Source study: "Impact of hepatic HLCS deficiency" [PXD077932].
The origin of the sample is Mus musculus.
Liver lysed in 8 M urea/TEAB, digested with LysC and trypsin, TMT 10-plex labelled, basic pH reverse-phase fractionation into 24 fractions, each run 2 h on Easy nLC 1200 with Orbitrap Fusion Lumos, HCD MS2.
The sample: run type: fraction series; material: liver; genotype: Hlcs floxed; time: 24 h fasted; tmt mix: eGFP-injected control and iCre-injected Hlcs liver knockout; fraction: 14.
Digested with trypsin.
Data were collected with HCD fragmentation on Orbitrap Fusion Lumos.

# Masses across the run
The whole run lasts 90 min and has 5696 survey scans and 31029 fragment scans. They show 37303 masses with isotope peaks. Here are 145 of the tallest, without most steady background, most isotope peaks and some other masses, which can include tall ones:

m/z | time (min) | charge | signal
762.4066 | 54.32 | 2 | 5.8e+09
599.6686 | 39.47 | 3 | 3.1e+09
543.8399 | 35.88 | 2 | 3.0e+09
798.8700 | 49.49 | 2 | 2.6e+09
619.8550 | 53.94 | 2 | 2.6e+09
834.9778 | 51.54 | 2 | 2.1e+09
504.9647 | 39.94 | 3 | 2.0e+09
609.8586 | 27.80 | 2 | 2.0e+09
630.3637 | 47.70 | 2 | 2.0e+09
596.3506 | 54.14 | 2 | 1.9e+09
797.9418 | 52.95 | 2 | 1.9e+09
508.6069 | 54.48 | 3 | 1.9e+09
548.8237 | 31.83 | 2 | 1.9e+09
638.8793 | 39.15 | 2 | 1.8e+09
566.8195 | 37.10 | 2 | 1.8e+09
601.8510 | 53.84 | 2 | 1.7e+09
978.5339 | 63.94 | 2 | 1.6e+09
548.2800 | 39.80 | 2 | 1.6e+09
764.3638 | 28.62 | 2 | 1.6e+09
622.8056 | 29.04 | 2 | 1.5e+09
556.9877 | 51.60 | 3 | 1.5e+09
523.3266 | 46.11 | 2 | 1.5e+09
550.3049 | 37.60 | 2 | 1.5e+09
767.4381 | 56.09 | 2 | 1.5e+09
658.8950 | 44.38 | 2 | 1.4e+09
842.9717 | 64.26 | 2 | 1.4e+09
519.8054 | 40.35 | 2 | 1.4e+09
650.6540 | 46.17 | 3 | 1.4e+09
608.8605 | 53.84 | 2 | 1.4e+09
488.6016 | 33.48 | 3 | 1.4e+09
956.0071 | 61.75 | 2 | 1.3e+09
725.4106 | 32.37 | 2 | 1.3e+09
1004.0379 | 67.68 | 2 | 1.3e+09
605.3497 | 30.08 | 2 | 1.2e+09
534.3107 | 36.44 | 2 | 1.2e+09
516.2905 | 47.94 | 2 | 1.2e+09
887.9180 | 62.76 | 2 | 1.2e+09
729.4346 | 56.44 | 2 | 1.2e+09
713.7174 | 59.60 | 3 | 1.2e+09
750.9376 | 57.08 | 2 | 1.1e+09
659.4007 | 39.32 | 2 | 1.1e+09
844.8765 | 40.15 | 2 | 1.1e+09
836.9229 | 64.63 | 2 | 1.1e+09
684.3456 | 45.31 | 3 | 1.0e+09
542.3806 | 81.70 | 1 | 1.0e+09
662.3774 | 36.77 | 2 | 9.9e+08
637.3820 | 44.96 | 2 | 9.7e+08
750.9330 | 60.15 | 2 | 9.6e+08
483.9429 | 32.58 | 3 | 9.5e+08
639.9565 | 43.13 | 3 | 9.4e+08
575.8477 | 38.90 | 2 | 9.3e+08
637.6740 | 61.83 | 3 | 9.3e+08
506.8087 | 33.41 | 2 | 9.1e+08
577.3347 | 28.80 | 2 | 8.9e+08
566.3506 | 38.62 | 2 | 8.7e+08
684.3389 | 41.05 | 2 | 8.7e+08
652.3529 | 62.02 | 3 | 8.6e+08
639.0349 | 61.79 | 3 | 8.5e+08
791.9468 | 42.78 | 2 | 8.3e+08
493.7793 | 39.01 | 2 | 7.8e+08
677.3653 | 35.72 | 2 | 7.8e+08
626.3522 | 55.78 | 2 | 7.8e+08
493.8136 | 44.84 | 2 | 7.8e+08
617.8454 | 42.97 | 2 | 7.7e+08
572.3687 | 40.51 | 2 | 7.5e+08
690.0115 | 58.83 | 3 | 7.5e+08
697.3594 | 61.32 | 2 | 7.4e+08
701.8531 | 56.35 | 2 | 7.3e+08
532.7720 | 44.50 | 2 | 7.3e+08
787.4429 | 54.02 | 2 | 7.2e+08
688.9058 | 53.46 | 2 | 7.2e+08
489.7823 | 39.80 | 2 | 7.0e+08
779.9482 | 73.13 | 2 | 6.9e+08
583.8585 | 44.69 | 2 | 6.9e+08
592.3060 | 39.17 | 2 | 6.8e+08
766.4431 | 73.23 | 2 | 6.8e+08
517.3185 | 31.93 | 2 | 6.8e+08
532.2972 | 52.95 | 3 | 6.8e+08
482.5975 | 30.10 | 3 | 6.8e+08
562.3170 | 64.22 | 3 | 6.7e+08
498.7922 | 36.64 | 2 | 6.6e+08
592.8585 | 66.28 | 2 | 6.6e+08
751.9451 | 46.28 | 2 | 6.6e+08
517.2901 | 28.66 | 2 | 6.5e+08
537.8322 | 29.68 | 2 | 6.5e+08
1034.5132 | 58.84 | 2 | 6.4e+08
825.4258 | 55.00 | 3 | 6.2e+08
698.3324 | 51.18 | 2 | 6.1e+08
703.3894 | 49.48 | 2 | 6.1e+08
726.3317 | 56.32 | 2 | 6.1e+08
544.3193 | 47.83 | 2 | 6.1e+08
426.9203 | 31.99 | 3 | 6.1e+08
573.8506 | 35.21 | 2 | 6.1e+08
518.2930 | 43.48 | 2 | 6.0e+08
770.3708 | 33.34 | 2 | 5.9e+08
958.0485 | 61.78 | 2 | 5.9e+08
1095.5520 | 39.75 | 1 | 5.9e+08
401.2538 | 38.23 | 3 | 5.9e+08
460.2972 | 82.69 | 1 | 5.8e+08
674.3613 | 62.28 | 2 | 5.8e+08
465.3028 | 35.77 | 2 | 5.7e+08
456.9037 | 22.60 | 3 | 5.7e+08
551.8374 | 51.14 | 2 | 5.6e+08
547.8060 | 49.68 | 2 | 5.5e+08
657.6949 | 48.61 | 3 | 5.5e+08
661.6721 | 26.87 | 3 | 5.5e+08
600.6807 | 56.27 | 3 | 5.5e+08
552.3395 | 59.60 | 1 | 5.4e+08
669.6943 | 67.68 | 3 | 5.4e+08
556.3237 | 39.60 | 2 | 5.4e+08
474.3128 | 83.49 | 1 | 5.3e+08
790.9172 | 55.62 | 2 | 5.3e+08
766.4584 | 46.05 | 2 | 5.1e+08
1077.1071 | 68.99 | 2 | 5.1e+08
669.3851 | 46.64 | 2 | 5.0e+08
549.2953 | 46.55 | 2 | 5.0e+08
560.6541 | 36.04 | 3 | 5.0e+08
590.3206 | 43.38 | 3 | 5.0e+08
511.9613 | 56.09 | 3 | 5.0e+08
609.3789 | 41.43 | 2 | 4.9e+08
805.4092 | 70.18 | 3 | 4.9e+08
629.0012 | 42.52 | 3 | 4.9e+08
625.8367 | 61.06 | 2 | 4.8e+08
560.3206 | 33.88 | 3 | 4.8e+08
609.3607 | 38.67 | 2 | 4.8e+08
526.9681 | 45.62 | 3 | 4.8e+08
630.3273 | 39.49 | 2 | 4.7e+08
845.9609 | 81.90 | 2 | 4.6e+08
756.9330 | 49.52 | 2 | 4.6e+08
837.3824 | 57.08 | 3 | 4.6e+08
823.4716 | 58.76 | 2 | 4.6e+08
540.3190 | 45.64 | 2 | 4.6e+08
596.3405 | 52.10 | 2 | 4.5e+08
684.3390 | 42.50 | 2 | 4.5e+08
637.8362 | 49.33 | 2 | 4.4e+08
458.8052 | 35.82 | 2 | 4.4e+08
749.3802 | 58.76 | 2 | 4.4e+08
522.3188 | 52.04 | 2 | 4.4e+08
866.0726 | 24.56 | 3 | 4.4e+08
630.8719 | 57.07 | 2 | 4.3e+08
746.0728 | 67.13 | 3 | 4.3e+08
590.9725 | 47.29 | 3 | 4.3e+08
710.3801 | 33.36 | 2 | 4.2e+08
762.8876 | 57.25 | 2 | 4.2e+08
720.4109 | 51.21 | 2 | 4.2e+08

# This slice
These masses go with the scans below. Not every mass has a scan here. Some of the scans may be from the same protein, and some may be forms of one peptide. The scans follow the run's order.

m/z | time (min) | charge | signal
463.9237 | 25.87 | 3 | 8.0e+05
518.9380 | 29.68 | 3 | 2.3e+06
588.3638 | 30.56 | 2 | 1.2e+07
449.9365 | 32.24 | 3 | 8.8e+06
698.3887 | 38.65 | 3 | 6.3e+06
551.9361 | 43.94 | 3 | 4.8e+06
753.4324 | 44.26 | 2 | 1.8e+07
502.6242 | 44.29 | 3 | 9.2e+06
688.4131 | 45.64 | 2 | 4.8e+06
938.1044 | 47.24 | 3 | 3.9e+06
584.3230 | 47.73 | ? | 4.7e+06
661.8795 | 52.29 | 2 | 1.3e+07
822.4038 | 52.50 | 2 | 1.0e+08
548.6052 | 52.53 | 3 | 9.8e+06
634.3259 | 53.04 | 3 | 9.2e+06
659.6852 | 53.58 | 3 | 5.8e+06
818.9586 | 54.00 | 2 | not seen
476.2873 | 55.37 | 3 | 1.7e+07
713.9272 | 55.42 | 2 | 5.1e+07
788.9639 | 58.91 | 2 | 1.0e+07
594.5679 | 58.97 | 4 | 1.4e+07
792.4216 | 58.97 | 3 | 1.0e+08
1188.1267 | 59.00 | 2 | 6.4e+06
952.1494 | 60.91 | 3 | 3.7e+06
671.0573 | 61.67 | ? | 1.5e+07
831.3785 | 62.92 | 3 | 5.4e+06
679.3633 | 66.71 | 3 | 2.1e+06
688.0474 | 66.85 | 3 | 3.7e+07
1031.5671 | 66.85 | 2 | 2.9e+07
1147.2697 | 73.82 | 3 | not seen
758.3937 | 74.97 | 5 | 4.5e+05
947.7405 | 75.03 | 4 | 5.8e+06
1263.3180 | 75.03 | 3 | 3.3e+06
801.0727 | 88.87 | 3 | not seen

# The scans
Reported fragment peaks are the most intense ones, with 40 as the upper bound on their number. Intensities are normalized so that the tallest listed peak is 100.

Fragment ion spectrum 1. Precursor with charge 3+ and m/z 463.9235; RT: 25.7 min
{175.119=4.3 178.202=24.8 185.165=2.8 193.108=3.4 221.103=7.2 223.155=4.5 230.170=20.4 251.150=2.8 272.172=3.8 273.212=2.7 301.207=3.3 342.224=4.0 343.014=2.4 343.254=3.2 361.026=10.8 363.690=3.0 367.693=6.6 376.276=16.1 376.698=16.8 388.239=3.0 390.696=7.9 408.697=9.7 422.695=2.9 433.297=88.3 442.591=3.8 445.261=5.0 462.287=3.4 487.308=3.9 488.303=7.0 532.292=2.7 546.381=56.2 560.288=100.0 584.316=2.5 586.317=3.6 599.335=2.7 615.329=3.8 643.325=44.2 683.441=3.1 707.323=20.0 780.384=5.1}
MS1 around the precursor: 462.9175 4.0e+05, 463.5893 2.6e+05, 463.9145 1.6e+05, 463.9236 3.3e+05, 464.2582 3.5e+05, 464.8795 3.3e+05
Fragment ions: 376.276 y1, 433.297 y2, 546.381 y3, 683.441 y4, 342.224 y4^2+, 301.207 b1, 388.239 b2, 445.261 b3, 560.288 b4, 707.323 b5, 422.695 b6^2+, 643.325 b5-CH4SO, 780.384 b6-CH4SO, 273.212 a1, 532.292 a4, 442.591 prec-CH4SO^3+, 223.155 HL-CO internal, 251.150 HL internal, 230.170 intact tag
Top hit: [TMT6plex]-ASGDM[Oxidation]HLGK[TMT6plex] [0.99]

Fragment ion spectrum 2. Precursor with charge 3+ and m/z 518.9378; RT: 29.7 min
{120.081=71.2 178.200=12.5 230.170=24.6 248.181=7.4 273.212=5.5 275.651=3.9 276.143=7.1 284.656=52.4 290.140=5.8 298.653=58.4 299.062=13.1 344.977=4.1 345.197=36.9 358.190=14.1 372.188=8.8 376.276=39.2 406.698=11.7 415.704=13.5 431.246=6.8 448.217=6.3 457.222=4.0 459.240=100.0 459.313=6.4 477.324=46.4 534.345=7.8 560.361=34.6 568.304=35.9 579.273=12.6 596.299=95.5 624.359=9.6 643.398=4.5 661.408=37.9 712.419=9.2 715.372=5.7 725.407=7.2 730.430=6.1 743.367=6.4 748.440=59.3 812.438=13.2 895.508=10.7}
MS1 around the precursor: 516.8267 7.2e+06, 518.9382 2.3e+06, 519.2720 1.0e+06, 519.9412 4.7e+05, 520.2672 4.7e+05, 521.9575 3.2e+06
Fragment ions: 376.276 y1, 477.324 y2, 624.359 y3, 725.407 y4, 812.438 y5, 345.197 b1, 459.240 b2, 596.299 b3, 298.653 b3^2+, 743.367 b4, 372.188 b4^2+, 415.704 b5^2+, 459.313 y2-H2O, 560.361 y3-CH4SO, 661.408 y4-CH4SO, 748.440 y5-CH4SO, 895.508 y6-CH4SO, 579.273 b3-NH3, 290.140 b3-NH3^2+, 406.698 b5-H2O^2+, 457.222 b6-H2O^2+, 431.246 a2, 568.304 a3, 715.372 a4, 120.081 imm F, 230.170 intact tag
Top hit: [TMT6plex]-N[Deamidated]NHFSTM[Oxidation]TK[TMT6plex] [0.98]

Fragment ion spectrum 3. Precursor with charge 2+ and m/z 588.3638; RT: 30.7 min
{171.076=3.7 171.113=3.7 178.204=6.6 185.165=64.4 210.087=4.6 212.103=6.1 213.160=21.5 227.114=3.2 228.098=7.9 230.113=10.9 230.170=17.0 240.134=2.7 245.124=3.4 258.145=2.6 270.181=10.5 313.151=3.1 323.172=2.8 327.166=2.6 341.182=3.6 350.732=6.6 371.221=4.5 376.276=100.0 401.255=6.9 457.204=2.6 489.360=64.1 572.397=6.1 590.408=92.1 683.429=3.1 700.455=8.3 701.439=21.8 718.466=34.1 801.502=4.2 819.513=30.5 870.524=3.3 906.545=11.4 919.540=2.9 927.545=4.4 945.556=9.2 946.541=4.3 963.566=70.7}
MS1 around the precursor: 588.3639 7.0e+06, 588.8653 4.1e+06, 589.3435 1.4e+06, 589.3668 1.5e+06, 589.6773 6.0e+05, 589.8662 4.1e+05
Fragment ions: 376.276 y1, 489.360 y2, 590.408 y3, 718.466 y4, 819.513 y5, 906.545 y6, 963.566 y7, 213.160 b2, 270.181 b3, 572.397 y3-H2O, 700.455 y4-H2O, 701.439 y4-NH3, 350.732 y4-H2O^2+, 801.502 y5-H2O, 401.255 y5-H2O^2+, 945.556 y7-H2O, 946.541 y7-NH3, 185.165 a2, 171.113 IG internal, 212.103 TQ-H2O internal, 230.113 TQ internal, 240.134 IGS-H2O internal, 258.145 IGS internal, 230.170 intact tag
Top hit: VIGSTQTIK[TMT6plex] [0.99]

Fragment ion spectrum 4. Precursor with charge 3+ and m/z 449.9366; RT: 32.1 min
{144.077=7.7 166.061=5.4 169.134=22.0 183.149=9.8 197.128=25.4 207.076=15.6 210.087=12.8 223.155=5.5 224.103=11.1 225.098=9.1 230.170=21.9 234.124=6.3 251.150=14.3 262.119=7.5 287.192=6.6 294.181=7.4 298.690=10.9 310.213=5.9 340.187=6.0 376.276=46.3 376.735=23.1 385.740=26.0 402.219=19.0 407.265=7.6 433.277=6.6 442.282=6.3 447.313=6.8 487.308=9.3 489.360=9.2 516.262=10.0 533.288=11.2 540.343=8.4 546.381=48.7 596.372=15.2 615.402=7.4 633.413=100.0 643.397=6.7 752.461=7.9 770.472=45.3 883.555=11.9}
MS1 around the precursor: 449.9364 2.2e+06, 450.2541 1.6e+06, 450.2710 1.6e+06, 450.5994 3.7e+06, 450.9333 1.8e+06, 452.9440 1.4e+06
Fragment ions: 376.276 y1, 489.360 y2, 546.381 y3, 633.413 y4, 770.472 y5, 385.740 y5^2+, 883.555 y6, 442.282 y6^2+, 540.343 y8^2+, 615.402 y4-H2O, 752.461 y5-H2O, 376.735 y5-H2O^2+, 433.277 y6-H2O^2+, 144.077 a2, 169.134 PV-CO internal, 197.128 PV internal, 223.155 IH-CO internal, 225.098 HS internal, 251.150 IH internal, 294.181 PPV internal, 310.213 PVI internal, 407.265 PPVI internal, 230.170 intact tag
Top hit: NGPPVIHSGIK[TMT6plex] [0.99]

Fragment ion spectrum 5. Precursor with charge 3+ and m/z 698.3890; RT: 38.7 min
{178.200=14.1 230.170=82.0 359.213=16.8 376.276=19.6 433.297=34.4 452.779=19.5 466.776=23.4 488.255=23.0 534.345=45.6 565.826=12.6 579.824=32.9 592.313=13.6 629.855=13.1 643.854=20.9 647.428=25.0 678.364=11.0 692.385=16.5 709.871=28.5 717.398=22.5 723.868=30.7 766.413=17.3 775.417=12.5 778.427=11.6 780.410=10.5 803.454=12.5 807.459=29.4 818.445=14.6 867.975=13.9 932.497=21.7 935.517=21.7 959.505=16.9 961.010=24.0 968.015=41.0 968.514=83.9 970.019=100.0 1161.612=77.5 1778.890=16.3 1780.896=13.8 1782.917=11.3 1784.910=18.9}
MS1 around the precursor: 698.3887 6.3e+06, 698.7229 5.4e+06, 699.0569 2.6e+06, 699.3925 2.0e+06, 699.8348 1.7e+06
Fragment ions: 376.276 y1, 433.297 y2, 534.345 y3, 647.428 y4, 807.459 y5, 935.517 y6, 1161.612 y8, 803.454 y10^2+, 867.975 y11^2+, 359.213 b1, 488.255 b2, 466.776 b4^2+, 579.824 b6^2+, 643.854 b7^2+, 723.868 b8^2+, 780.410 b9^2+, 692.385 prec-H2O^3+, 230.170 intact tag
Top hit: [TMT6plex]-EESK[TMT6plex]PEQC[Carbamidomethyl]LTGK[TMT6plex] [0.99]

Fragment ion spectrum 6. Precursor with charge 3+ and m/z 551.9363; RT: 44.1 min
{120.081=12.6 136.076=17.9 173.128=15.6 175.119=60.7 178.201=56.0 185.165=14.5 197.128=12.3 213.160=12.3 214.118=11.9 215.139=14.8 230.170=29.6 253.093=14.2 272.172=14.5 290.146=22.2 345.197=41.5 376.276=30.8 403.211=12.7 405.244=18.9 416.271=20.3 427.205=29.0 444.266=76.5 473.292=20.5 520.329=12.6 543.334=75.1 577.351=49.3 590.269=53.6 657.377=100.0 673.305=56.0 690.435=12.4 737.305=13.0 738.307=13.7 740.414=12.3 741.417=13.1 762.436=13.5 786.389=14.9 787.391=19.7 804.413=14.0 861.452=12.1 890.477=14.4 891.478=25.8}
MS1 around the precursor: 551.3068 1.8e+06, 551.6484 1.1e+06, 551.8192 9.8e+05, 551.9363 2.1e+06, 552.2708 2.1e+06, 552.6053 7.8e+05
Fragment ions: 175.119 y1, 290.146 y2, 427.205 y3, 590.269 y4, 737.305 y5, 345.197 b1, 444.266 b2, 543.334 b3, 657.377 b4, 804.413 b5, 673.305 y5-CH4SO, 786.389 y6-CH4SO, 740.414 b5-CH4SO, 787.391 b5-NH3, 416.271 a2, 214.118 VN internal, 253.093 HD internal, 136.076 imm Y, 230.170 intact tag
Top hit: [TMT6plex]-DVVNM[Oxidation]LM[Oxidation]YHDR [0.99]

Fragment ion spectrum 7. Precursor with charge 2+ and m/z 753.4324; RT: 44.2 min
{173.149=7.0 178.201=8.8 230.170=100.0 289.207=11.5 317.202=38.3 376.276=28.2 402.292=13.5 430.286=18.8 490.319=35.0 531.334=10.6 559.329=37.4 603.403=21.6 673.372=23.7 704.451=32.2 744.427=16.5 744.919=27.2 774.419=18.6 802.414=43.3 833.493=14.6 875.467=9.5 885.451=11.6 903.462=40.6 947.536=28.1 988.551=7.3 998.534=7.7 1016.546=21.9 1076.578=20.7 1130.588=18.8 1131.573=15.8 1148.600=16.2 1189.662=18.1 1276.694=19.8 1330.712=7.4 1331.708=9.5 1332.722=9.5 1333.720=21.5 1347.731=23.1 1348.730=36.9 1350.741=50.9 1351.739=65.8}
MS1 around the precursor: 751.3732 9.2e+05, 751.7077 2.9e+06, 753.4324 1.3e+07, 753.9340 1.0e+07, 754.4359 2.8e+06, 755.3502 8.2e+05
Fragment ions: 376.276 y1, 490.319 y2, 603.403 y3, 704.451 y4, 833.493 y5, 947.536 y6, 1076.578 y7, 1189.662 y8, 317.202 b1, 430.286 b2, 559.329 b3, 673.372 b4, 802.414 b5, 903.462 b6, 1016.546 b7, 1130.588 b8, 885.451 b6-H2O, 998.534 b7-H2O, 289.207 a1, 402.292 a2, 531.334 a3, 774.419 a5, 875.467 a6, 988.551 a7, 744.427 prec-H2O^2+, 744.919 prec-NH3^2+, 230.170 intact tag
Top hit: [TMT6plex]-SLENETLNK[TMT6plex] [0.99]

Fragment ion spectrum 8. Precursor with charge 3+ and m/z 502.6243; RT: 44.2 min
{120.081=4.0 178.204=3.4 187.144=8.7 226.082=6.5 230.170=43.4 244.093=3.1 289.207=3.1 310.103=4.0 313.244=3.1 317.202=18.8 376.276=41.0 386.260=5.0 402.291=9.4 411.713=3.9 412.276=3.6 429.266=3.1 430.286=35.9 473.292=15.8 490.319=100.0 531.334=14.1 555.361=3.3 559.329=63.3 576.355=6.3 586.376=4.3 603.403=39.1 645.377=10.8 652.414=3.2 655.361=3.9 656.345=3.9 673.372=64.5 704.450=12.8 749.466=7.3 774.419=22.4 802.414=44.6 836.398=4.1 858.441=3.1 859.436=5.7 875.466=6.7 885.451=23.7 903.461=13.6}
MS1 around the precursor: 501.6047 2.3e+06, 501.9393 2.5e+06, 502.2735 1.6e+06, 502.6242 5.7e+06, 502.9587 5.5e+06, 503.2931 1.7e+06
The same neutral mass as scan 7, in a different charge state and at about the same time. Shared peaks include scan 7's b3, b4, b5, b6, y1, y2, y3 and y4.
Fragment ions: 376.276 y1, 490.319 y2, 603.403 y3, 704.450 y4, 317.202 b1, 430.286 b2, 559.329 b3, 673.372 b4, 802.414 b5, 903.461 b6, 473.292 y2-NH3, 586.376 y3-NH3, 412.276 b2-H2O, 655.361 b4-H2O, 656.345 b4-NH3, 885.451 b6-H2O, 289.207 a1, 402.291 a2, 531.334 a3, 645.377 a4, 774.419 a5, 875.466 a6, 226.082 EN-H2O internal, 244.093 EN internal, 230.170 intact tag
Top hit: [TMT6plex]-SLENETLNK[TMT6plex] [0.99]

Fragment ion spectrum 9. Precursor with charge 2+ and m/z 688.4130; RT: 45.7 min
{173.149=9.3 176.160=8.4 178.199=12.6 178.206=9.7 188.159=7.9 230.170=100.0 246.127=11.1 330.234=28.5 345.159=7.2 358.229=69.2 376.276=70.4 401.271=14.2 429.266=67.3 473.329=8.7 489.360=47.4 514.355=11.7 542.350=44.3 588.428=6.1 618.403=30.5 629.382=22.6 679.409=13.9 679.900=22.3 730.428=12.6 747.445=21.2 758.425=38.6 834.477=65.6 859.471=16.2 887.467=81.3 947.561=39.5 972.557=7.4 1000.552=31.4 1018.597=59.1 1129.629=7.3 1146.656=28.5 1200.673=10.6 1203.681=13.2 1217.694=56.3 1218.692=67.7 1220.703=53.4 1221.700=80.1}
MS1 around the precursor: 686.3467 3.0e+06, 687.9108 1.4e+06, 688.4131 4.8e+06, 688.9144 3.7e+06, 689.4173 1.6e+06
Fragment ions: 376.276 y1, 489.360 y2, 618.403 y3, 747.445 y4, 834.477 y5, 947.561 y6, 1018.597 y7, 358.229 b1, 429.266 b2, 542.350 b3, 629.382 b4, 758.425 b5, 887.467 b6, 1000.552 b7, 330.234 a1, 401.271 a2, 514.355 a3, 730.428 a5, 859.471 a6, 972.557 a7, 679.409 prec-H2O^2+, 679.900 prec-NH3^2+, 230.170 intact tag
Top hit: [TMT6plex]-QALSEEIK[TMT6plex] [0.99]

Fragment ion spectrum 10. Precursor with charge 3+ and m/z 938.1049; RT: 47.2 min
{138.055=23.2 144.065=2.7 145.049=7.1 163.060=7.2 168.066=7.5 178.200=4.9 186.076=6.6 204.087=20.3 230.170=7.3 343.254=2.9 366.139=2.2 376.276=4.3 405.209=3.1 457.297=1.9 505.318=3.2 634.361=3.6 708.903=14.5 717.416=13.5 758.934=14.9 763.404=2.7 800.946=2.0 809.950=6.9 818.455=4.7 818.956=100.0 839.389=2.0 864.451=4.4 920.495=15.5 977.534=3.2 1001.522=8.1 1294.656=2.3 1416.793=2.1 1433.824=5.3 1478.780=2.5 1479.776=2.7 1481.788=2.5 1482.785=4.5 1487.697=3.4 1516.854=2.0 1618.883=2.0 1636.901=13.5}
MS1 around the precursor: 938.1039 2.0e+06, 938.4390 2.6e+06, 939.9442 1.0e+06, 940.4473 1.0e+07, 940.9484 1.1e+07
Fragment ions: 376.276 y1, 505.318 y2, 634.361 y3, 763.404 y4, 864.451 y5, 977.534 y6, 343.254 b1, 457.297 b2, 138.055 HexNAc fragment, 144.065 HexNAc fragment, 168.066 HexNAc-2H2O, 186.076 HexNAc-H2O, 204.087 HexNAc, 366.139 HexHexNAc, 717.416 Y0^2+, 818.956 Y1^2+, 920.495 Y2^2+, 1001.522 Y3^2+, 1433.824 Y0, 1636.901 Y1, 230.170 intact tag
Top hit: [TMT6plex]-LN[Glycan:HexNAc2Hex6]LTEEEK[TMT6plex] [0.90]

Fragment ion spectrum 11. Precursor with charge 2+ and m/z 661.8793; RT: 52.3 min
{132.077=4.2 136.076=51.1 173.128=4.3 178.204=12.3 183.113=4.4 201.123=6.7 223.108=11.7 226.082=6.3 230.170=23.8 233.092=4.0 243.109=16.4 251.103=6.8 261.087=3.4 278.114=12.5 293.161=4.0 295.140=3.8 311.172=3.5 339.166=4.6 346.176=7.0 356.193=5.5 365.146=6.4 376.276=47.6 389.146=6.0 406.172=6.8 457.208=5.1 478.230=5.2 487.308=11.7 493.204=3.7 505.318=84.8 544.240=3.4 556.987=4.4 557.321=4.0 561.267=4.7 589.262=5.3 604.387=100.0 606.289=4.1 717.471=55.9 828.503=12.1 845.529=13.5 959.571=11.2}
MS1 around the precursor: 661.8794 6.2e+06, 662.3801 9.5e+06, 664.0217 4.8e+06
Fragment ions: 376.276 y1, 505.318 y2, 604.387 y3, 717.471 y4, 845.529 y5, 959.571 y6, 201.123 b2, 478.230 b4, 606.289 b5, 487.308 y2-H2O, 828.503 y5-NH3, 183.113 b2-H2O, 346.176 b3-H2O, 589.262 b5-NH3, 173.128 a2, 223.108 SY-CO internal, 233.092 SY-H2O internal, 243.109 NQ internal, 251.103 SY internal, 278.114 YN internal, 356.193 NQL internal, 365.146 SYN internal, 406.172 YNQ internal, 493.204 SYNQ internal, 136.076 imm Y, 230.170 intact tag
Top hit: LSYNQLVEK[TMT6plex] [0.99]

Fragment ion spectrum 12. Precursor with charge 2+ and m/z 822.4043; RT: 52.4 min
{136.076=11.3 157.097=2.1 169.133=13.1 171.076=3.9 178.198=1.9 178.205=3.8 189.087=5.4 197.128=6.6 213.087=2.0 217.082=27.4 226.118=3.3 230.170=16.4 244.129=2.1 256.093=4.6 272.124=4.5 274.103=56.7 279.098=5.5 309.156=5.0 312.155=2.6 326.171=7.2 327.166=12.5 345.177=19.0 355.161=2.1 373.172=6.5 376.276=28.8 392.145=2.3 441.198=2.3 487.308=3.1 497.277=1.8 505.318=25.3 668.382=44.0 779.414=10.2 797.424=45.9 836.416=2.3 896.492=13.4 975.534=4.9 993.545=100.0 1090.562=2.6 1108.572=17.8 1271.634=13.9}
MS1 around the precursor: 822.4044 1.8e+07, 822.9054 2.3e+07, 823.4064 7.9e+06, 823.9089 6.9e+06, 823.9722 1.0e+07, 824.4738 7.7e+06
Fragment ions: 376.276 y1, 505.318 y2, 668.382 y3, 797.424 y4, 896.492 y5, 993.545 y6, 497.277 y6^2+, 1108.572 y7, 1271.634 y8, 217.082 b2, 274.103 b3, 373.172 b4, 487.308 y2-H2O, 779.414 y4-H2O, 975.534 y6-H2O, 1090.562 y7-H2O, 256.093 b3-H2O, 355.161 b4-H2O, 189.087 a2, 345.177 a4, 157.097 GV internal, 169.133 PV-CO internal, 197.128 PV internal, 213.087 DP internal, 272.124 DGV internal, 279.098 YD internal, 312.155 DPV internal, 326.171 PVE internal, 441.198 DPVE internal, 136.076 imm Y, 230.170 intact tag
Top hit: TDGVYDPVEYEK[TMT6plex] [0.99]

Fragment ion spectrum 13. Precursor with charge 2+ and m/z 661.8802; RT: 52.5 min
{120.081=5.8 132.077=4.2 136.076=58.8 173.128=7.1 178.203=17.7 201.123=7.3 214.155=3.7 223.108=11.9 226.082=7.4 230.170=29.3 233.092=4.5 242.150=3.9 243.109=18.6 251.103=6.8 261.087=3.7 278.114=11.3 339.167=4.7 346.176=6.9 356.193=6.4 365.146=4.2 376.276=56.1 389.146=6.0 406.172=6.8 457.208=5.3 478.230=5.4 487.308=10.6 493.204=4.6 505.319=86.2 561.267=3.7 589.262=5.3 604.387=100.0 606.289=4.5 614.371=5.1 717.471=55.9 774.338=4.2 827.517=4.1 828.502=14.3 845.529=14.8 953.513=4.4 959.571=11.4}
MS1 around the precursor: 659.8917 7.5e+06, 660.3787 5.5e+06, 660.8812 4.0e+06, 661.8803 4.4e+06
Same precursor as scan 11 and at about the same time. The peaks in common include scan 11's b4, b5, y1, y2, y3, y4, y5 and y6.
Fragment ions: 376.276 y1, 505.319 y2, 604.387 y3, 717.471 y4, 845.529 y5, 959.571 y6, 201.123 b2, 478.230 b4, 606.289 b5, 487.308 y2-H2O, 827.517 y5-H2O, 828.502 y5-NH3, 346.176 b3-H2O, 589.262 b5-NH3, 173.128 a2, 214.155 QL-CO internal, 223.108 SY-CO internal, 233.092 SY-H2O internal, 242.150 QL internal, 243.109 NQ internal, 251.103 SY internal, 278.114 YN internal, 356.193 NQL internal, 365.146 SYN internal, 406.172 YNQ internal, 493.204 SYNQ internal, 136.076 imm Y, 230.170 intact tag
Top hit: LSYNQLVEK[TMT6plex] [0.99]

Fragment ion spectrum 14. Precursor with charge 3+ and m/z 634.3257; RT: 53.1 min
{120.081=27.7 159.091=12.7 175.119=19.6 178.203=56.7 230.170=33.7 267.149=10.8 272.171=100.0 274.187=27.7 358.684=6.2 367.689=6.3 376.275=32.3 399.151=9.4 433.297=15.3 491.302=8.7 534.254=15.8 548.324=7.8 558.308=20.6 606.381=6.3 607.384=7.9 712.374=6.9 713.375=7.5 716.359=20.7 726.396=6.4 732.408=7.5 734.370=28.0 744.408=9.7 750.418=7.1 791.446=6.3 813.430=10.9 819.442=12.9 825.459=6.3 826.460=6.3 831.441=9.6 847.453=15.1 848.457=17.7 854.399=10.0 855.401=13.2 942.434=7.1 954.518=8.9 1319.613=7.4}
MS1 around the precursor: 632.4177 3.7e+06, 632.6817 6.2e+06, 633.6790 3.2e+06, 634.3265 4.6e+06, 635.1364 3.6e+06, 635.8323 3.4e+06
Fragment ions: 175.119 y1, 272.171 y2, 854.399 y8, 534.254 b3, 734.370 b5, 847.453 b6, 716.359 b5-H2O, 399.151 PEGD internal, 230.170 intact tag
Top hit: [TMT6plex]-GSC[Carbamidomethyl]VTLLSPSPEGDPR [0.90]

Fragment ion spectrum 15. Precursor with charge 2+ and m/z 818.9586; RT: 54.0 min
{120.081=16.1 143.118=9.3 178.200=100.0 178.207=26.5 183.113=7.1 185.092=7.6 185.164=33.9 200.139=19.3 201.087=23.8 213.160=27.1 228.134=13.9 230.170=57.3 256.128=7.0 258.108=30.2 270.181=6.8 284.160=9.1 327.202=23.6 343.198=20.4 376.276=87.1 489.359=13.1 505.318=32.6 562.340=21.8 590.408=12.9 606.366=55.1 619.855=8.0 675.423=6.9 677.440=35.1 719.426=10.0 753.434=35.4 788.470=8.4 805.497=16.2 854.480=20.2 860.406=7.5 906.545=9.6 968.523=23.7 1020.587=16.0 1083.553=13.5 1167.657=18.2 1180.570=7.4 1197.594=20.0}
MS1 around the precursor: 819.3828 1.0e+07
Fragment ions: 376.276 y1, 489.359 y2, 590.408 y3, 677.440 y4, 805.497 y5, 906.545 y6, 1020.587 y7, 1167.657 y8, 201.087 b2, 258.108 b3, 788.470 y5-NH3, 270.181 GIV internal, 120.081 imm F, 230.170 intact tag
Top hit: AEGIVFNTQSTIK[TMT6plex] [0.99]

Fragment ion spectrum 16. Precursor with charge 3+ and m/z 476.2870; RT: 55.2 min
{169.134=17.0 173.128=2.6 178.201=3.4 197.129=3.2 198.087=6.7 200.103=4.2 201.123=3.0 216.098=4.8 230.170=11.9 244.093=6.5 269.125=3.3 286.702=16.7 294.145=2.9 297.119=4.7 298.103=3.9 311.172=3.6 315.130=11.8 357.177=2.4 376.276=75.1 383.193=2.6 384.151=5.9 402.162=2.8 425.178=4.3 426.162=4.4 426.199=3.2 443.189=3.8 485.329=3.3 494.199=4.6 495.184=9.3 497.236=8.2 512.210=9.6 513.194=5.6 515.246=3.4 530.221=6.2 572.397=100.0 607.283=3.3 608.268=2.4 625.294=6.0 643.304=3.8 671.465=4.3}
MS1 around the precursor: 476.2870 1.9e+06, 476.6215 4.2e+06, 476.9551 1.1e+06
Fragment ions: 376.276 y1, 572.397 y3, 286.702 y3^2+, 671.465 y4, 244.093 b2, 315.130 b3, 443.189 b4, 530.221 b5, 643.304 b6, 297.119 b3-H2O, 298.103 b3-NH3, 425.178 b4-H2O, 426.162 b4-NH3, 512.210 b5-H2O, 513.194 b5-NH3, 625.294 b6-H2O, 216.098 a2, 169.134 VP-CO internal, 173.128 SL-CO internal, 197.129 VP internal, 200.103 AQ internal, 201.123 SL internal, 402.162 DAQS internal, 230.170 intact tag
Top hit: QDAQSLLVPVK[TMT6plex] [0.99]

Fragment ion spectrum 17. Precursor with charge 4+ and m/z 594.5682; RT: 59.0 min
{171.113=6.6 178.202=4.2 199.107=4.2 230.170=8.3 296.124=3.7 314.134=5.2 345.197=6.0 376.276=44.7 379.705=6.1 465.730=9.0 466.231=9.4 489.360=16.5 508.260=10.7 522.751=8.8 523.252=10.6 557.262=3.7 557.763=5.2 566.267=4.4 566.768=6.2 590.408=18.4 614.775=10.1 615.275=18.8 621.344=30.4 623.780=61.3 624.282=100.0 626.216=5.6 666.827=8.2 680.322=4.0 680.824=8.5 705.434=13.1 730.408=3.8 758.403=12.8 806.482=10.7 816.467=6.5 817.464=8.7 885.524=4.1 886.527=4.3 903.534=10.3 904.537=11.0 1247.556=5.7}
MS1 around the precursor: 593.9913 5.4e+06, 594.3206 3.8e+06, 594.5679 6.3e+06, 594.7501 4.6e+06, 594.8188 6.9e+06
Fragment ions: 376.276 y1, 489.360 y2, 590.408 y3, 705.434 y4, 806.482 y5, 903.534 y6, 345.197 b1, 508.260 b2, 621.344 b3, 758.403 b4, 379.705 b4^2+, 465.730 b6^2+, 522.751 b7^2+, 566.267 b8^2+, 623.780 b9^2+, 680.322 b10^2+, 885.524 y6-H2O, 557.262 b8-H2O^2+, 614.775 b9-H2O^2+, 730.408 a4, 171.113 PT-CO internal, 199.107 PT internal, 296.124 PTD-H2O internal, 314.134 PTD internal, 230.170 intact tag, 466.231 b6^2+ 13C, 523.252 b7^2+ 13C, 566.768 b8^2+ 13C, 886.527 y6-H2O 13C, 904.537 y6 13C
Top hit: [TMT6plex]-DYLHGDNSDIIPTDTIK[TMT6plex] [0.99]

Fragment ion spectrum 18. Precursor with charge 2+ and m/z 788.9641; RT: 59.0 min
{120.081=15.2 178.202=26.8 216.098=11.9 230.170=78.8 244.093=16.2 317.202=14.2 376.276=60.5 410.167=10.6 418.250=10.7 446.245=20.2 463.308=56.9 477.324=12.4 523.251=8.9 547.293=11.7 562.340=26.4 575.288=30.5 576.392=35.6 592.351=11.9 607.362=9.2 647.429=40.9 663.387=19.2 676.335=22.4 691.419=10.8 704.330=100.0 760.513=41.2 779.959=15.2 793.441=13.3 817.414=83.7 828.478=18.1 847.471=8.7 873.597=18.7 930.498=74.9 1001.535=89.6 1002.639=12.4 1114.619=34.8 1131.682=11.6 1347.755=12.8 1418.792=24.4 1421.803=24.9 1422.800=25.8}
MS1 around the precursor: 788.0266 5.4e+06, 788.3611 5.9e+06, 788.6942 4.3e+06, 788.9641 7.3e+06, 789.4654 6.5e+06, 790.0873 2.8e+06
Fragment ions: 376.276 y1, 463.308 y2, 576.392 y3, 647.429 y4, 760.513 y5, 873.597 y6, 1002.639 y7, 1131.682 y8, 317.202 b1, 446.245 b2, 575.288 b3, 704.330 b4, 817.414 b5, 930.498 b6, 1001.535 b7, 1114.619 b8, 418.250 a2, 547.293 a3, 676.335 a4, 779.959 prec-H2O^2+, 230.170 intact tag
Top hit: [TMT6plex]-SEEEILAISK[TMT6plex] [0.99]

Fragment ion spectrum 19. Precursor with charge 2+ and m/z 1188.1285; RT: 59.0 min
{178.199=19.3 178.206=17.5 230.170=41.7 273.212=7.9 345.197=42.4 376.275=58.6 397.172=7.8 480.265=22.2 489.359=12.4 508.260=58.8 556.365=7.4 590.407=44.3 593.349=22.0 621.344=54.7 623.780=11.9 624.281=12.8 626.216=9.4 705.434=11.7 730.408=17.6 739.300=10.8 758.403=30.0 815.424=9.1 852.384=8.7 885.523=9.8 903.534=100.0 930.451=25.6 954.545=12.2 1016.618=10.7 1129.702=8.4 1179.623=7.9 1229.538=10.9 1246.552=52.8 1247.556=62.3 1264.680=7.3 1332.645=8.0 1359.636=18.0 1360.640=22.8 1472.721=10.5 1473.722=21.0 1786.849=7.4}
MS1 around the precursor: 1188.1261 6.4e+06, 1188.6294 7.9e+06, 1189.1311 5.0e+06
The same neutral mass as scan 17, at another charge and at about the same time. Shared peaks include that scan's b3, b4, b9^2+, y1, y2, y3, y4 and y6.
Fragment ions: 376.275 y1, 489.359 y2, 590.407 y3, 705.434 y4, 903.534 y6, 1016.618 y7, 1129.702 y8, 345.197 b1, 508.260 b2, 621.344 b3, 758.403 b4, 815.424 b5, 930.451 b6, 1246.552 b9, 623.780 b9^2+, 1359.636 b10, 1472.721 b11, 885.523 y6-H2O, 480.265 a2, 593.349 a3, 730.408 a4, 1179.623 prec-NH3^2+, 230.170 intact tag, 624.281 b9^2+ 13C, 1247.556 b9 13C, 1360.640 b10 13C
Top hit: [TMT6plex]-DYLHGDNSDIIPTDTIK[TMT6plex] [0.99]

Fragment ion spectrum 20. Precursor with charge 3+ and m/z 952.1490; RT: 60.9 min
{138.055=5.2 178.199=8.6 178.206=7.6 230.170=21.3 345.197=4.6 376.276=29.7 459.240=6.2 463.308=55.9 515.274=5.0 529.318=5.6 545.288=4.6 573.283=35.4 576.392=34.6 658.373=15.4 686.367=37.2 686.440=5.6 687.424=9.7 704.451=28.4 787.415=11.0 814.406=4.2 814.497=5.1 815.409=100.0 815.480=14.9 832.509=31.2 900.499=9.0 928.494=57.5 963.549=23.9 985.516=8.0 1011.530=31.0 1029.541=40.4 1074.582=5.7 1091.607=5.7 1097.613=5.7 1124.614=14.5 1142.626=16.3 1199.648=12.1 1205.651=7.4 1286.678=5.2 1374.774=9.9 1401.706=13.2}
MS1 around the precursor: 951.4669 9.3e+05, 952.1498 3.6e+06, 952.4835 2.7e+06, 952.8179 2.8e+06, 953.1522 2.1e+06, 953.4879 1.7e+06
Fragment ions: 376.276 y1, 463.308 y2, 576.392 y3, 704.451 y4, 832.509 y5, 963.549 y6, 1091.607 y7, 1205.651 y8, 345.197 b1, 459.240 b2, 573.283 b3, 686.367 b4, 815.409 b5, 928.494 b6, 1029.541 b7, 1142.626 b8, 1199.648 b9, 1286.678 b10, 1401.706 b11, 686.440 y4-H2O, 687.424 y4-NH3, 814.497 y5-H2O, 815.480 y5-NH3, 1074.582 y7-NH3, 1011.530 b7-H2O, 1124.614 b8-H2O, 545.288 a3, 658.373 a4, 787.415 a5, 900.499 a6, 230.170 intact tag
Top hit: [TMT6plex]-DNNIEITLGSDM[Oxidation]TNQMQQLSK[TMT6plex] [0.99]

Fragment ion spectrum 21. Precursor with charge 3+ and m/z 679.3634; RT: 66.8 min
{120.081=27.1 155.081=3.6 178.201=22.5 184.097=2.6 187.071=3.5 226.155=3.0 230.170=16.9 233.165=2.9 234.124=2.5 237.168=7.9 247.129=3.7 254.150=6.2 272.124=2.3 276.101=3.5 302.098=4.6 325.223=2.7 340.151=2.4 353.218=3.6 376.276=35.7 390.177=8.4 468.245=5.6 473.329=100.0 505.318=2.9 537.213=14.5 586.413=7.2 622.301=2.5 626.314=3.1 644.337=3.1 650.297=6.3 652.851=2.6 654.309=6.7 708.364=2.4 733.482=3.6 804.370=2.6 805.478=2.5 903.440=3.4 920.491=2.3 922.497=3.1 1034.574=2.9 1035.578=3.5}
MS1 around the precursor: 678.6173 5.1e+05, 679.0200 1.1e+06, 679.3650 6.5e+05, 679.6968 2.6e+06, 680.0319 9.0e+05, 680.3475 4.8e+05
Fragment ions: 376.276 y1, 473.329 y2, 237.168 y2^2+, 586.413 y3, 733.482 y4, 1034.574 y7, 390.177 b3, 537.213 b4, 650.297 b5, 804.370 b7, 903.440 b8, 234.124 a2, 622.301 a5, 155.081 PG internal, 187.071 GE internal, 254.150 PGV internal, 272.124 VDG internal, 276.101 QM[Oxidation] internal, 302.098 DGE internal, 353.218 PGVV internal, 468.245 PGVVD internal, 120.081 imm F, 230.170 intact tag, 1035.578 y7 13C
Top hit: NFQM[Oxidation]IPGVVDGEFLPK[TMT6plex] [0.99]

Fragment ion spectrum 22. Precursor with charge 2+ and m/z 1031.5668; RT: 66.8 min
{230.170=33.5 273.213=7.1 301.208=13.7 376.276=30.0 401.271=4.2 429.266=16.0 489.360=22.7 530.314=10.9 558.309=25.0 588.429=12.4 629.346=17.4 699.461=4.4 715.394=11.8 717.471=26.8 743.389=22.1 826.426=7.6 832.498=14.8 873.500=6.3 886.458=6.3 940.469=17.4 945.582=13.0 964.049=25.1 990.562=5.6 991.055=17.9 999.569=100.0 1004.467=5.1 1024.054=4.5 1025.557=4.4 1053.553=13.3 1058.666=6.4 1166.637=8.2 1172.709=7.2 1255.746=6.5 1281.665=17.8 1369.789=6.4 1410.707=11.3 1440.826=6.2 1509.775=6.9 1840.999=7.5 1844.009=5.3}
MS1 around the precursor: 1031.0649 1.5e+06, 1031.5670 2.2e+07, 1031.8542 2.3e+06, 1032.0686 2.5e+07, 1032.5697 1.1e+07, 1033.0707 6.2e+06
Fragment ions: 376.276 y1, 489.360 y2, 588.429 y3, 717.471 y4, 832.498 y5, 945.582 y6, 1058.666 y7, 1172.709 y8, 301.208 b1, 429.266 b2, 558.309 b3, 629.346 b4, 743.389 b5, 1004.467 b7, 699.461 y4-H2O, 1255.746 y9-CH4SO, 1369.789 y10-CH4SO, 1440.826 y11-CH4SO, 826.426 b6-CH4SO, 940.469 b7-CH4SO, 1053.553 b8-CH4SO, 1166.637 b9-CH4SO, 1281.665 b10-CH4SO, 1410.707 b11-CH4SO, 1509.775 b12-CH4SO, 273.213 a1, 401.271 a2, 530.314 a3, 715.394 a5, 999.569 prec-CH4SO^2+, 230.170 intact tag
Top hit: [TMT6plex]-AQEANM[Oxidation]NLLDEVLK[TMT6plex] [0.99]

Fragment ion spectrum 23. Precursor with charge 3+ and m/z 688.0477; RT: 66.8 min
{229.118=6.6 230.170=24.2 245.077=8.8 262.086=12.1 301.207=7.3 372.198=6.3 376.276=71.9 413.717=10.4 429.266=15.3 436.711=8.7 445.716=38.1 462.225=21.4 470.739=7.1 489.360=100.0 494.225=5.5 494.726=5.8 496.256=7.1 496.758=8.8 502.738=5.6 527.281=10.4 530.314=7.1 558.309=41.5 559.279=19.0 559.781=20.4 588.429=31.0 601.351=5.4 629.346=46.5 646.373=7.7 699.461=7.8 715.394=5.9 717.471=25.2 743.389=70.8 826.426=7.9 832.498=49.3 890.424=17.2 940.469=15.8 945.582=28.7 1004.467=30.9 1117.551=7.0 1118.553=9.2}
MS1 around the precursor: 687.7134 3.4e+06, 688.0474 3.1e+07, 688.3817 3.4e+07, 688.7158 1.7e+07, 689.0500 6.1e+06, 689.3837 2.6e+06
Same neutral mass as scan 22, at another charge and at about the same time. Shared peaks include that scan's b5, b7, y1, y2, y3, y4, y5 and y6.
Fragment ions: 376.276 y1, 489.360 y2, 588.429 y3, 717.471 y4, 832.498 y5, 945.582 y6, 301.207 b1, 429.266 b2, 558.309 b3, 629.346 b4, 743.389 b5, 890.424 b6, 1004.467 b7, 1117.551 b8, 699.461 y4-H2O, 826.426 b6-CH4SO, 940.469 b7-CH4SO, 530.314 a3, 601.351 a4, 715.394 a5, 229.118 LD internal, 245.077 DE internal, 262.086 NM[Oxidation] internal, 230.170 intact tag, 1118.553 b8 13C
Top hit: [TMT6plex]-AQEANM[Oxidation]NLLDEVLK[TMT6plex] [0.99]

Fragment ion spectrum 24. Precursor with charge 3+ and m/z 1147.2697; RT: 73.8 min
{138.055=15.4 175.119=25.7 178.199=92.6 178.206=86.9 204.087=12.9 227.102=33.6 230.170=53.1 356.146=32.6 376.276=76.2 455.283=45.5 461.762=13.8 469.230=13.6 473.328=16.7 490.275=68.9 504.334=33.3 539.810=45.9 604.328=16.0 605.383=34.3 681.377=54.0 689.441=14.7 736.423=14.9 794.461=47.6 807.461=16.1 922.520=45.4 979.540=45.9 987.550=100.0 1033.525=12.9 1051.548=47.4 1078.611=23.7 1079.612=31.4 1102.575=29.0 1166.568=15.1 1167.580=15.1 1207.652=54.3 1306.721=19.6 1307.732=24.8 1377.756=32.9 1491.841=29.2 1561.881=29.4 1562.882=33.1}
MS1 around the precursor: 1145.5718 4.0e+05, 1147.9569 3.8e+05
Fragment ions: 376.276 y1, 504.334 y2, 605.383 y3, 736.423 y4, 807.461 y5, 1051.548 y7, 1166.568 y8, 455.283 b3, 681.377 b5, 794.461 b6, 922.520 b7, 979.540 b8, 1078.611 b9, 1207.652 b10, 1306.721 b11, 1377.756 b12, 1561.881 b14, 987.550 y7-CH4SO, 1102.575 y8-CH4SO, 227.102 PE internal, 356.146 PEE internal, 469.230 PEEL internal, 230.170 intact tag, 1079.612 b9 13C, 1167.580 y8 13C, 1307.732 b11 13C, 1562.882 b14 13C
Top hit: [TMT6plex]-GPAPELQGVEVALAPEELELDPM[Oxidation]AMTQK[TMT6plex] picked at isotope +2 [0.95]

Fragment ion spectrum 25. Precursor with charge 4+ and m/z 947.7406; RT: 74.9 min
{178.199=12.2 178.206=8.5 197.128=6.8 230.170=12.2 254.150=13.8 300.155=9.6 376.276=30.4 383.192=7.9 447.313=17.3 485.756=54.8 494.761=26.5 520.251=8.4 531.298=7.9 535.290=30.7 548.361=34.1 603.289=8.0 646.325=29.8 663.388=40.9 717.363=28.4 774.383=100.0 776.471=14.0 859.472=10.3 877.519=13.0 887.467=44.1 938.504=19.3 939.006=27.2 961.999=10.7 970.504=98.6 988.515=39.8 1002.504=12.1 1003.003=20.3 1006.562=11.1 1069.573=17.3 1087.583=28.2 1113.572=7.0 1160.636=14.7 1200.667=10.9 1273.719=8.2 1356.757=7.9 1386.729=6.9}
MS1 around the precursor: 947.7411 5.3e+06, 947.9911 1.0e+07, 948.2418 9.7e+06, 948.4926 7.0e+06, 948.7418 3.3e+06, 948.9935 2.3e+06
Fragment ions: 376.276 y1, 447.313 y2, 548.361 y3, 663.388 y4, 776.471 y5, 877.519 y6, 1006.562 y7, 1002.504 y16^2+, 531.298 b3, 646.325 b4, 717.363 b5, 774.383 b6, 887.467 b7, 988.515 b8, 1087.583 b9, 1200.667 b10, 1386.729 b12, 1160.636 y9-CH4SO, 1273.719 y10-CH4SO, 970.504 b8-H2O, 1069.573 b9-H2O, 859.472 a7, 300.155 IGE internal, 383.192 GLDP internal, 520.251 PGLDH internal, 230.170 intact tag, 1003.003 y16^2+ 13C
Top hit: [TMT6plex]-SVDDAGITVIGELGLDPGLDHM[Oxidation]LAM[Oxidation]ETIDTAK[TMT6plex] [0.98]

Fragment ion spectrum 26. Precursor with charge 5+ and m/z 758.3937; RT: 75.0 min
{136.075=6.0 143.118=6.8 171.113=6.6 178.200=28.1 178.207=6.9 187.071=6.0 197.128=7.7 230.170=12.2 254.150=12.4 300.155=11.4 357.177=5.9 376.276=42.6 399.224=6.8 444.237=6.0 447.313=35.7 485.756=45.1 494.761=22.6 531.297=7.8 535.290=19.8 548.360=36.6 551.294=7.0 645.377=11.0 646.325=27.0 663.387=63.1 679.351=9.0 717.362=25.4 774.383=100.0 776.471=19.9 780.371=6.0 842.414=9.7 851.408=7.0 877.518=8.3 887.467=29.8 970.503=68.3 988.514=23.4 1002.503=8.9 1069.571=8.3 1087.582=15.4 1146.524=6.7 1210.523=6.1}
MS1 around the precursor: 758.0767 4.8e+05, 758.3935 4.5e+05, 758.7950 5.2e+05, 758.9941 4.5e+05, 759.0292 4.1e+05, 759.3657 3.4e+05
Same neutral mass as scan 25, in a different charge state and at about the same time. Recurring here: scan 25's b9, y1, y2, y3, y4, y5, y6 and y16^2+.
Fragment ions: 376.276 y1, 447.313 y2, 548.360 y3, 663.387 y4, 776.471 y5, 877.518 y6, 1002.503 y16^2+, 531.297 b3, 646.325 b4, 717.362 b5, 774.383 b6, 887.467 b7, 988.514 b8, 1087.582 b9, 645.377 y4-H2O, 970.503 b8-H2O, 1069.571 b9-H2O, 143.118 GI-CO internal, 171.113 GI internal, 187.071 DA internal, 300.155 IGE internal, 357.177 DAGI internal, 399.224 VIGE internal, 230.170 intact tag
Top hit: [TMT6plex]-SVDDAGITVIGELGLDPGLDHM[Oxidation]LAM[Oxidation]ETIDTAK[TMT6plex] [0.90]

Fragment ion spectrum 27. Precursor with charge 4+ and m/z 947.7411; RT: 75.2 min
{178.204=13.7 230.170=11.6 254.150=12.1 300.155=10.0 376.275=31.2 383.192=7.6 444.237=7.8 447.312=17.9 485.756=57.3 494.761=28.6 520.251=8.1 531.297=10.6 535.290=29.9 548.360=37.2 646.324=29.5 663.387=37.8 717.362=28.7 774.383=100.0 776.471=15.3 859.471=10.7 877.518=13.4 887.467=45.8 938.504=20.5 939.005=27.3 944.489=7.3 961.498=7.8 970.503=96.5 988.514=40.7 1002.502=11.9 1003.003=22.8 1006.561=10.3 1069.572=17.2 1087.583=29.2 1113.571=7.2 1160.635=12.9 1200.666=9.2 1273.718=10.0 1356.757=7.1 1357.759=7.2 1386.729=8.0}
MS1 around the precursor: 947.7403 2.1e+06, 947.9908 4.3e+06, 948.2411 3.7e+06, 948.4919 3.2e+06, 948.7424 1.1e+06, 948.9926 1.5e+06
Same precursor as scan 25 and at about the same time. Shared peaks include that scan's y1, y2, y3, y4, y5, y6, y7 and y16^2+.
Fragment ions: 376.275 y1, 447.312 y2, 548.360 y3, 663.387 y4, 776.471 y5, 877.518 y6, 1006.561 y7, 1002.502 y16^2+, 531.297 b3, 646.324 b4, 717.362 b5, 774.383 b6, 887.467 b7, 988.514 b8, 1087.583 b9, 1200.666 b10, 1386.729 b12, 1160.635 y9-CH4SO, 1273.718 y10-CH4SO, 970.503 b8-H2O, 1069.572 b9-H2O, 859.471 a7, 300.155 IGE internal, 383.192 GLDP internal, 520.251 PGLDH internal, 230.170 intact tag, 1003.003 y16^2+ 13C
Top hit: [TMT6plex]-SVDDAGITVIGELGLDPGLDHM[Oxidation]LAM[Oxidation]ETIDTAK[TMT6plex] [0.98]

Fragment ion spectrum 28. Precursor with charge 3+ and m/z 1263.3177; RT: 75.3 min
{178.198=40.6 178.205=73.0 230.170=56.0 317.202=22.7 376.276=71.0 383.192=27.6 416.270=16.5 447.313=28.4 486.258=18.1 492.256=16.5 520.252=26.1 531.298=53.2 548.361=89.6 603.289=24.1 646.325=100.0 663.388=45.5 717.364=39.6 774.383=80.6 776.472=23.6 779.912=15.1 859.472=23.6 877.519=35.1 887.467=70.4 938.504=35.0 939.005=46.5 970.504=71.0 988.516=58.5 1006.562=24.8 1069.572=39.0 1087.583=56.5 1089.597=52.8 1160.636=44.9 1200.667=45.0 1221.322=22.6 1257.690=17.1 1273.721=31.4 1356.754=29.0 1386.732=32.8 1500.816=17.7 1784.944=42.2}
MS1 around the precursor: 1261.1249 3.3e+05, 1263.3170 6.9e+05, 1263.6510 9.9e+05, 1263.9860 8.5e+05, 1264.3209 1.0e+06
Same neutral mass as scan 26, at another charge and at about the same time. Recurring here: scan 26's b8, b9, y1, y2, y3, y4, y5 and y6.
Fragment ions: 376.276 y1, 447.313 y2, 548.361 y3, 663.388 y4, 776.472 y5, 877.519 y6, 1006.562 y7, 317.202 b1, 416.270 b2, 531.298 b3, 646.325 b4, 717.364 b5, 774.383 b6, 887.467 b7, 988.516 b8, 1087.583 b9, 1200.667 b10, 1257.690 b11, 1386.732 b12, 1784.944 b16, 1089.597 y8-CH4SO, 1160.636 y9-CH4SO, 1273.721 y10-CH4SO, 970.504 b8-H2O, 1069.572 b9-H2O, 859.472 a7, 383.192 GLDP internal, 520.252 PGLDH internal, 230.170 intact tag
Top hit: [TMT6plex]-SVDDAGITVIGELGLDPGLDHM[Oxidation]LAM[Oxidation]ETIDTAK[TMT6plex] [0.98]

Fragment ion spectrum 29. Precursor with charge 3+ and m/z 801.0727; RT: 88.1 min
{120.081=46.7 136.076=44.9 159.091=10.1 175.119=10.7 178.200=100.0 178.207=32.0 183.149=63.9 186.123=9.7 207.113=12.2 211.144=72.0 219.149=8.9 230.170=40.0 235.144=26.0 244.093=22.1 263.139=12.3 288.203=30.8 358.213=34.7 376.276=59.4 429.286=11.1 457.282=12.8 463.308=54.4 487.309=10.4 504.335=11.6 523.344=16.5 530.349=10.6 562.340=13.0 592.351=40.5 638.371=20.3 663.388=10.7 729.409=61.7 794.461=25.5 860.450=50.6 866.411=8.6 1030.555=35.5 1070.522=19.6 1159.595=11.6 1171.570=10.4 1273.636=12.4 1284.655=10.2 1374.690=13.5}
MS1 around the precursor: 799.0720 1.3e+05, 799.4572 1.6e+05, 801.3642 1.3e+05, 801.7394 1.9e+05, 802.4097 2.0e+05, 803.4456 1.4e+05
Fragment ions: nothing assigned
Top hit: unassigned

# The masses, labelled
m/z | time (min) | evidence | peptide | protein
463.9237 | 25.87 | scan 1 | [TMT6plex]-ASGDM[Oxidation]HLGK[TMT6plex] | Tbc1d9b
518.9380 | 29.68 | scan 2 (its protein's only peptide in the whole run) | [TMT6plex]-N[Deamidated]NHFSTM[Oxidation]TK[TMT6plex] | Mindy1 (or a close relative) (rests on one peptide)
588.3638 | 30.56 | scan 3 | VIGSTQTIK[TMT6plex] | Ces2g
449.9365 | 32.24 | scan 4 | NGPPVIHSGIK[TMT6plex] | Uox
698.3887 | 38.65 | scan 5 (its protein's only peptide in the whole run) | [TMT6plex]-EESK[TMT6plex]PEQC[Carbamidomethyl]LTGK[TMT6plex] | Lpin1 (rests on one peptide)
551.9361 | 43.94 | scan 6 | [TMT6plex]-DVVNM[Oxidation]LM[Oxidation]YHDR | Pygb
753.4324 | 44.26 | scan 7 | [TMT6plex]-SLENETLNK[TMT6plex] | Eif4b
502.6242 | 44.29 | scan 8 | [TMT6plex]-SLENETLNK[TMT6plex] | Eif4b
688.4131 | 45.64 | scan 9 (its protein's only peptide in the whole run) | [TMT6plex]-QALSEEIK[TMT6plex] | Guk1 (rests on one peptide)
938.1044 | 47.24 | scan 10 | [TMT6plex]-LN[Glycan:HexNAc2Hex6]LTEEEK[TMT6plex] | Ces2g
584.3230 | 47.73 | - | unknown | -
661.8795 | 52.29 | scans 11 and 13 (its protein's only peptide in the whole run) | LSYNQLVEK[TMT6plex] | Mindy1 (rests on one peptide)
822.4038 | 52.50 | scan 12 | TDGVYDPVEYEK[TMT6plex] | Aass
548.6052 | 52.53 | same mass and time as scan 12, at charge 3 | TDGVYDPVEYEK[TMT6plex] | Aass
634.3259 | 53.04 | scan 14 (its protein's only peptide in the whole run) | [TMT6plex]-GSC[Carbamidomethyl]VTLLSPSPEGDPR | Eng (rests on one peptide)
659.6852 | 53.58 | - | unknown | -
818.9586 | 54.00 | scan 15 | AEGIVFNTQSTIK[TMT6plex] | Aass
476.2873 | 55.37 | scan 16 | QDAQSLLVPVK[TMT6plex] | Aass
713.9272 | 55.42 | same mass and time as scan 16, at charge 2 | QDAQSLLVPVK[TMT6plex] | Aass
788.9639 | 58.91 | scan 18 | [TMT6plex]-SEEEILAISK[TMT6plex] | Ces2g
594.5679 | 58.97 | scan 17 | [TMT6plex]-DYLHGDNSDIIPTDTIK[TMT6plex] | Uox
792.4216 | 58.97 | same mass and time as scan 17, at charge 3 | [TMT6plex]-DYLHGDNSDIIPTDTIK[TMT6plex] | Uox
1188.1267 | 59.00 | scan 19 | [TMT6plex]-DYLHGDNSDIIPTDTIK[TMT6plex] | Uox
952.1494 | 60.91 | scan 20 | [TMT6plex]-DNNIEITLGSDM[Oxidation]TNQMQQLSK[TMT6plex] | Aass
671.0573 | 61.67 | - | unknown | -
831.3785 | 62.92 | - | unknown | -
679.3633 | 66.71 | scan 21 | NFQM[Oxidation]IPGVVDGEFLPK[TMT6plex] | Ces2g
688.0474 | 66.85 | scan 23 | [TMT6plex]-AQEANM[Oxidation]NLLDEVLK[TMT6plex] | Aass
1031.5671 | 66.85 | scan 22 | [TMT6plex]-AQEANM[Oxidation]NLLDEVLK[TMT6plex] | Aass
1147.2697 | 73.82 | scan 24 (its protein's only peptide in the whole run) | [TMT6plex]-GPAPELQGVEVALAPEELELDPM[Oxidation]AMTQK[TMT6plex] picked at isotope +2 | Sf3b2 (rests on one peptide)
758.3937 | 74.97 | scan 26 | [TMT6plex]-SVDDAGITVIGELGLDPGLDHM[Oxidation]LAM[Oxidation]ETIDTAK[TMT6plex] | Aass
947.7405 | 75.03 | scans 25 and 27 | [TMT6plex]-SVDDAGITVIGELGLDPGLDHM[Oxidation]LAM[Oxidation]ETIDTAK[TMT6plex] | Aass
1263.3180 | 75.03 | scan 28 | [TMT6plex]-SVDDAGITVIGELGLDPGLDHM[Oxidation]LAM[Oxidation]ETIDTAK[TMT6plex] | Aass
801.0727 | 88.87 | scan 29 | unknown | -

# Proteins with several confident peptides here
- Scans 2, 11 and 13: 2 peptides of Ubiquitin carboxyl-terminal hydrolase MINDY-1 (Mindy1, Q76LS9). These scans cover residues 256-264 and 317-325 of its 468 residues. 1 of the peptides could also come from a close relative.
- Scans 3, 10, 18 and 21: 4 peptides of Carboxylic ester hydrolase (Ces2g, E9PV38). These scans cover residues 297-322, 354-362 and 475-482 of its 560 residues.
- Scans 4, 17 and 19: 2 peptides of Uricase (Uox, P25688). These scans cover residues 56-72 and 148-158 of its 303 residues.
- Scans 12, 15, 16, 20, 22, 23, 25, 26, 27 and 28: 6 peptides of Alpha-aminoadipic semialdehyde synthase, mitochondrial (Aass, Q99K67). These scans cover residues 115-128, 275-286, 323-333, 502-522, 589-620 and 913-925 of its 926 residues.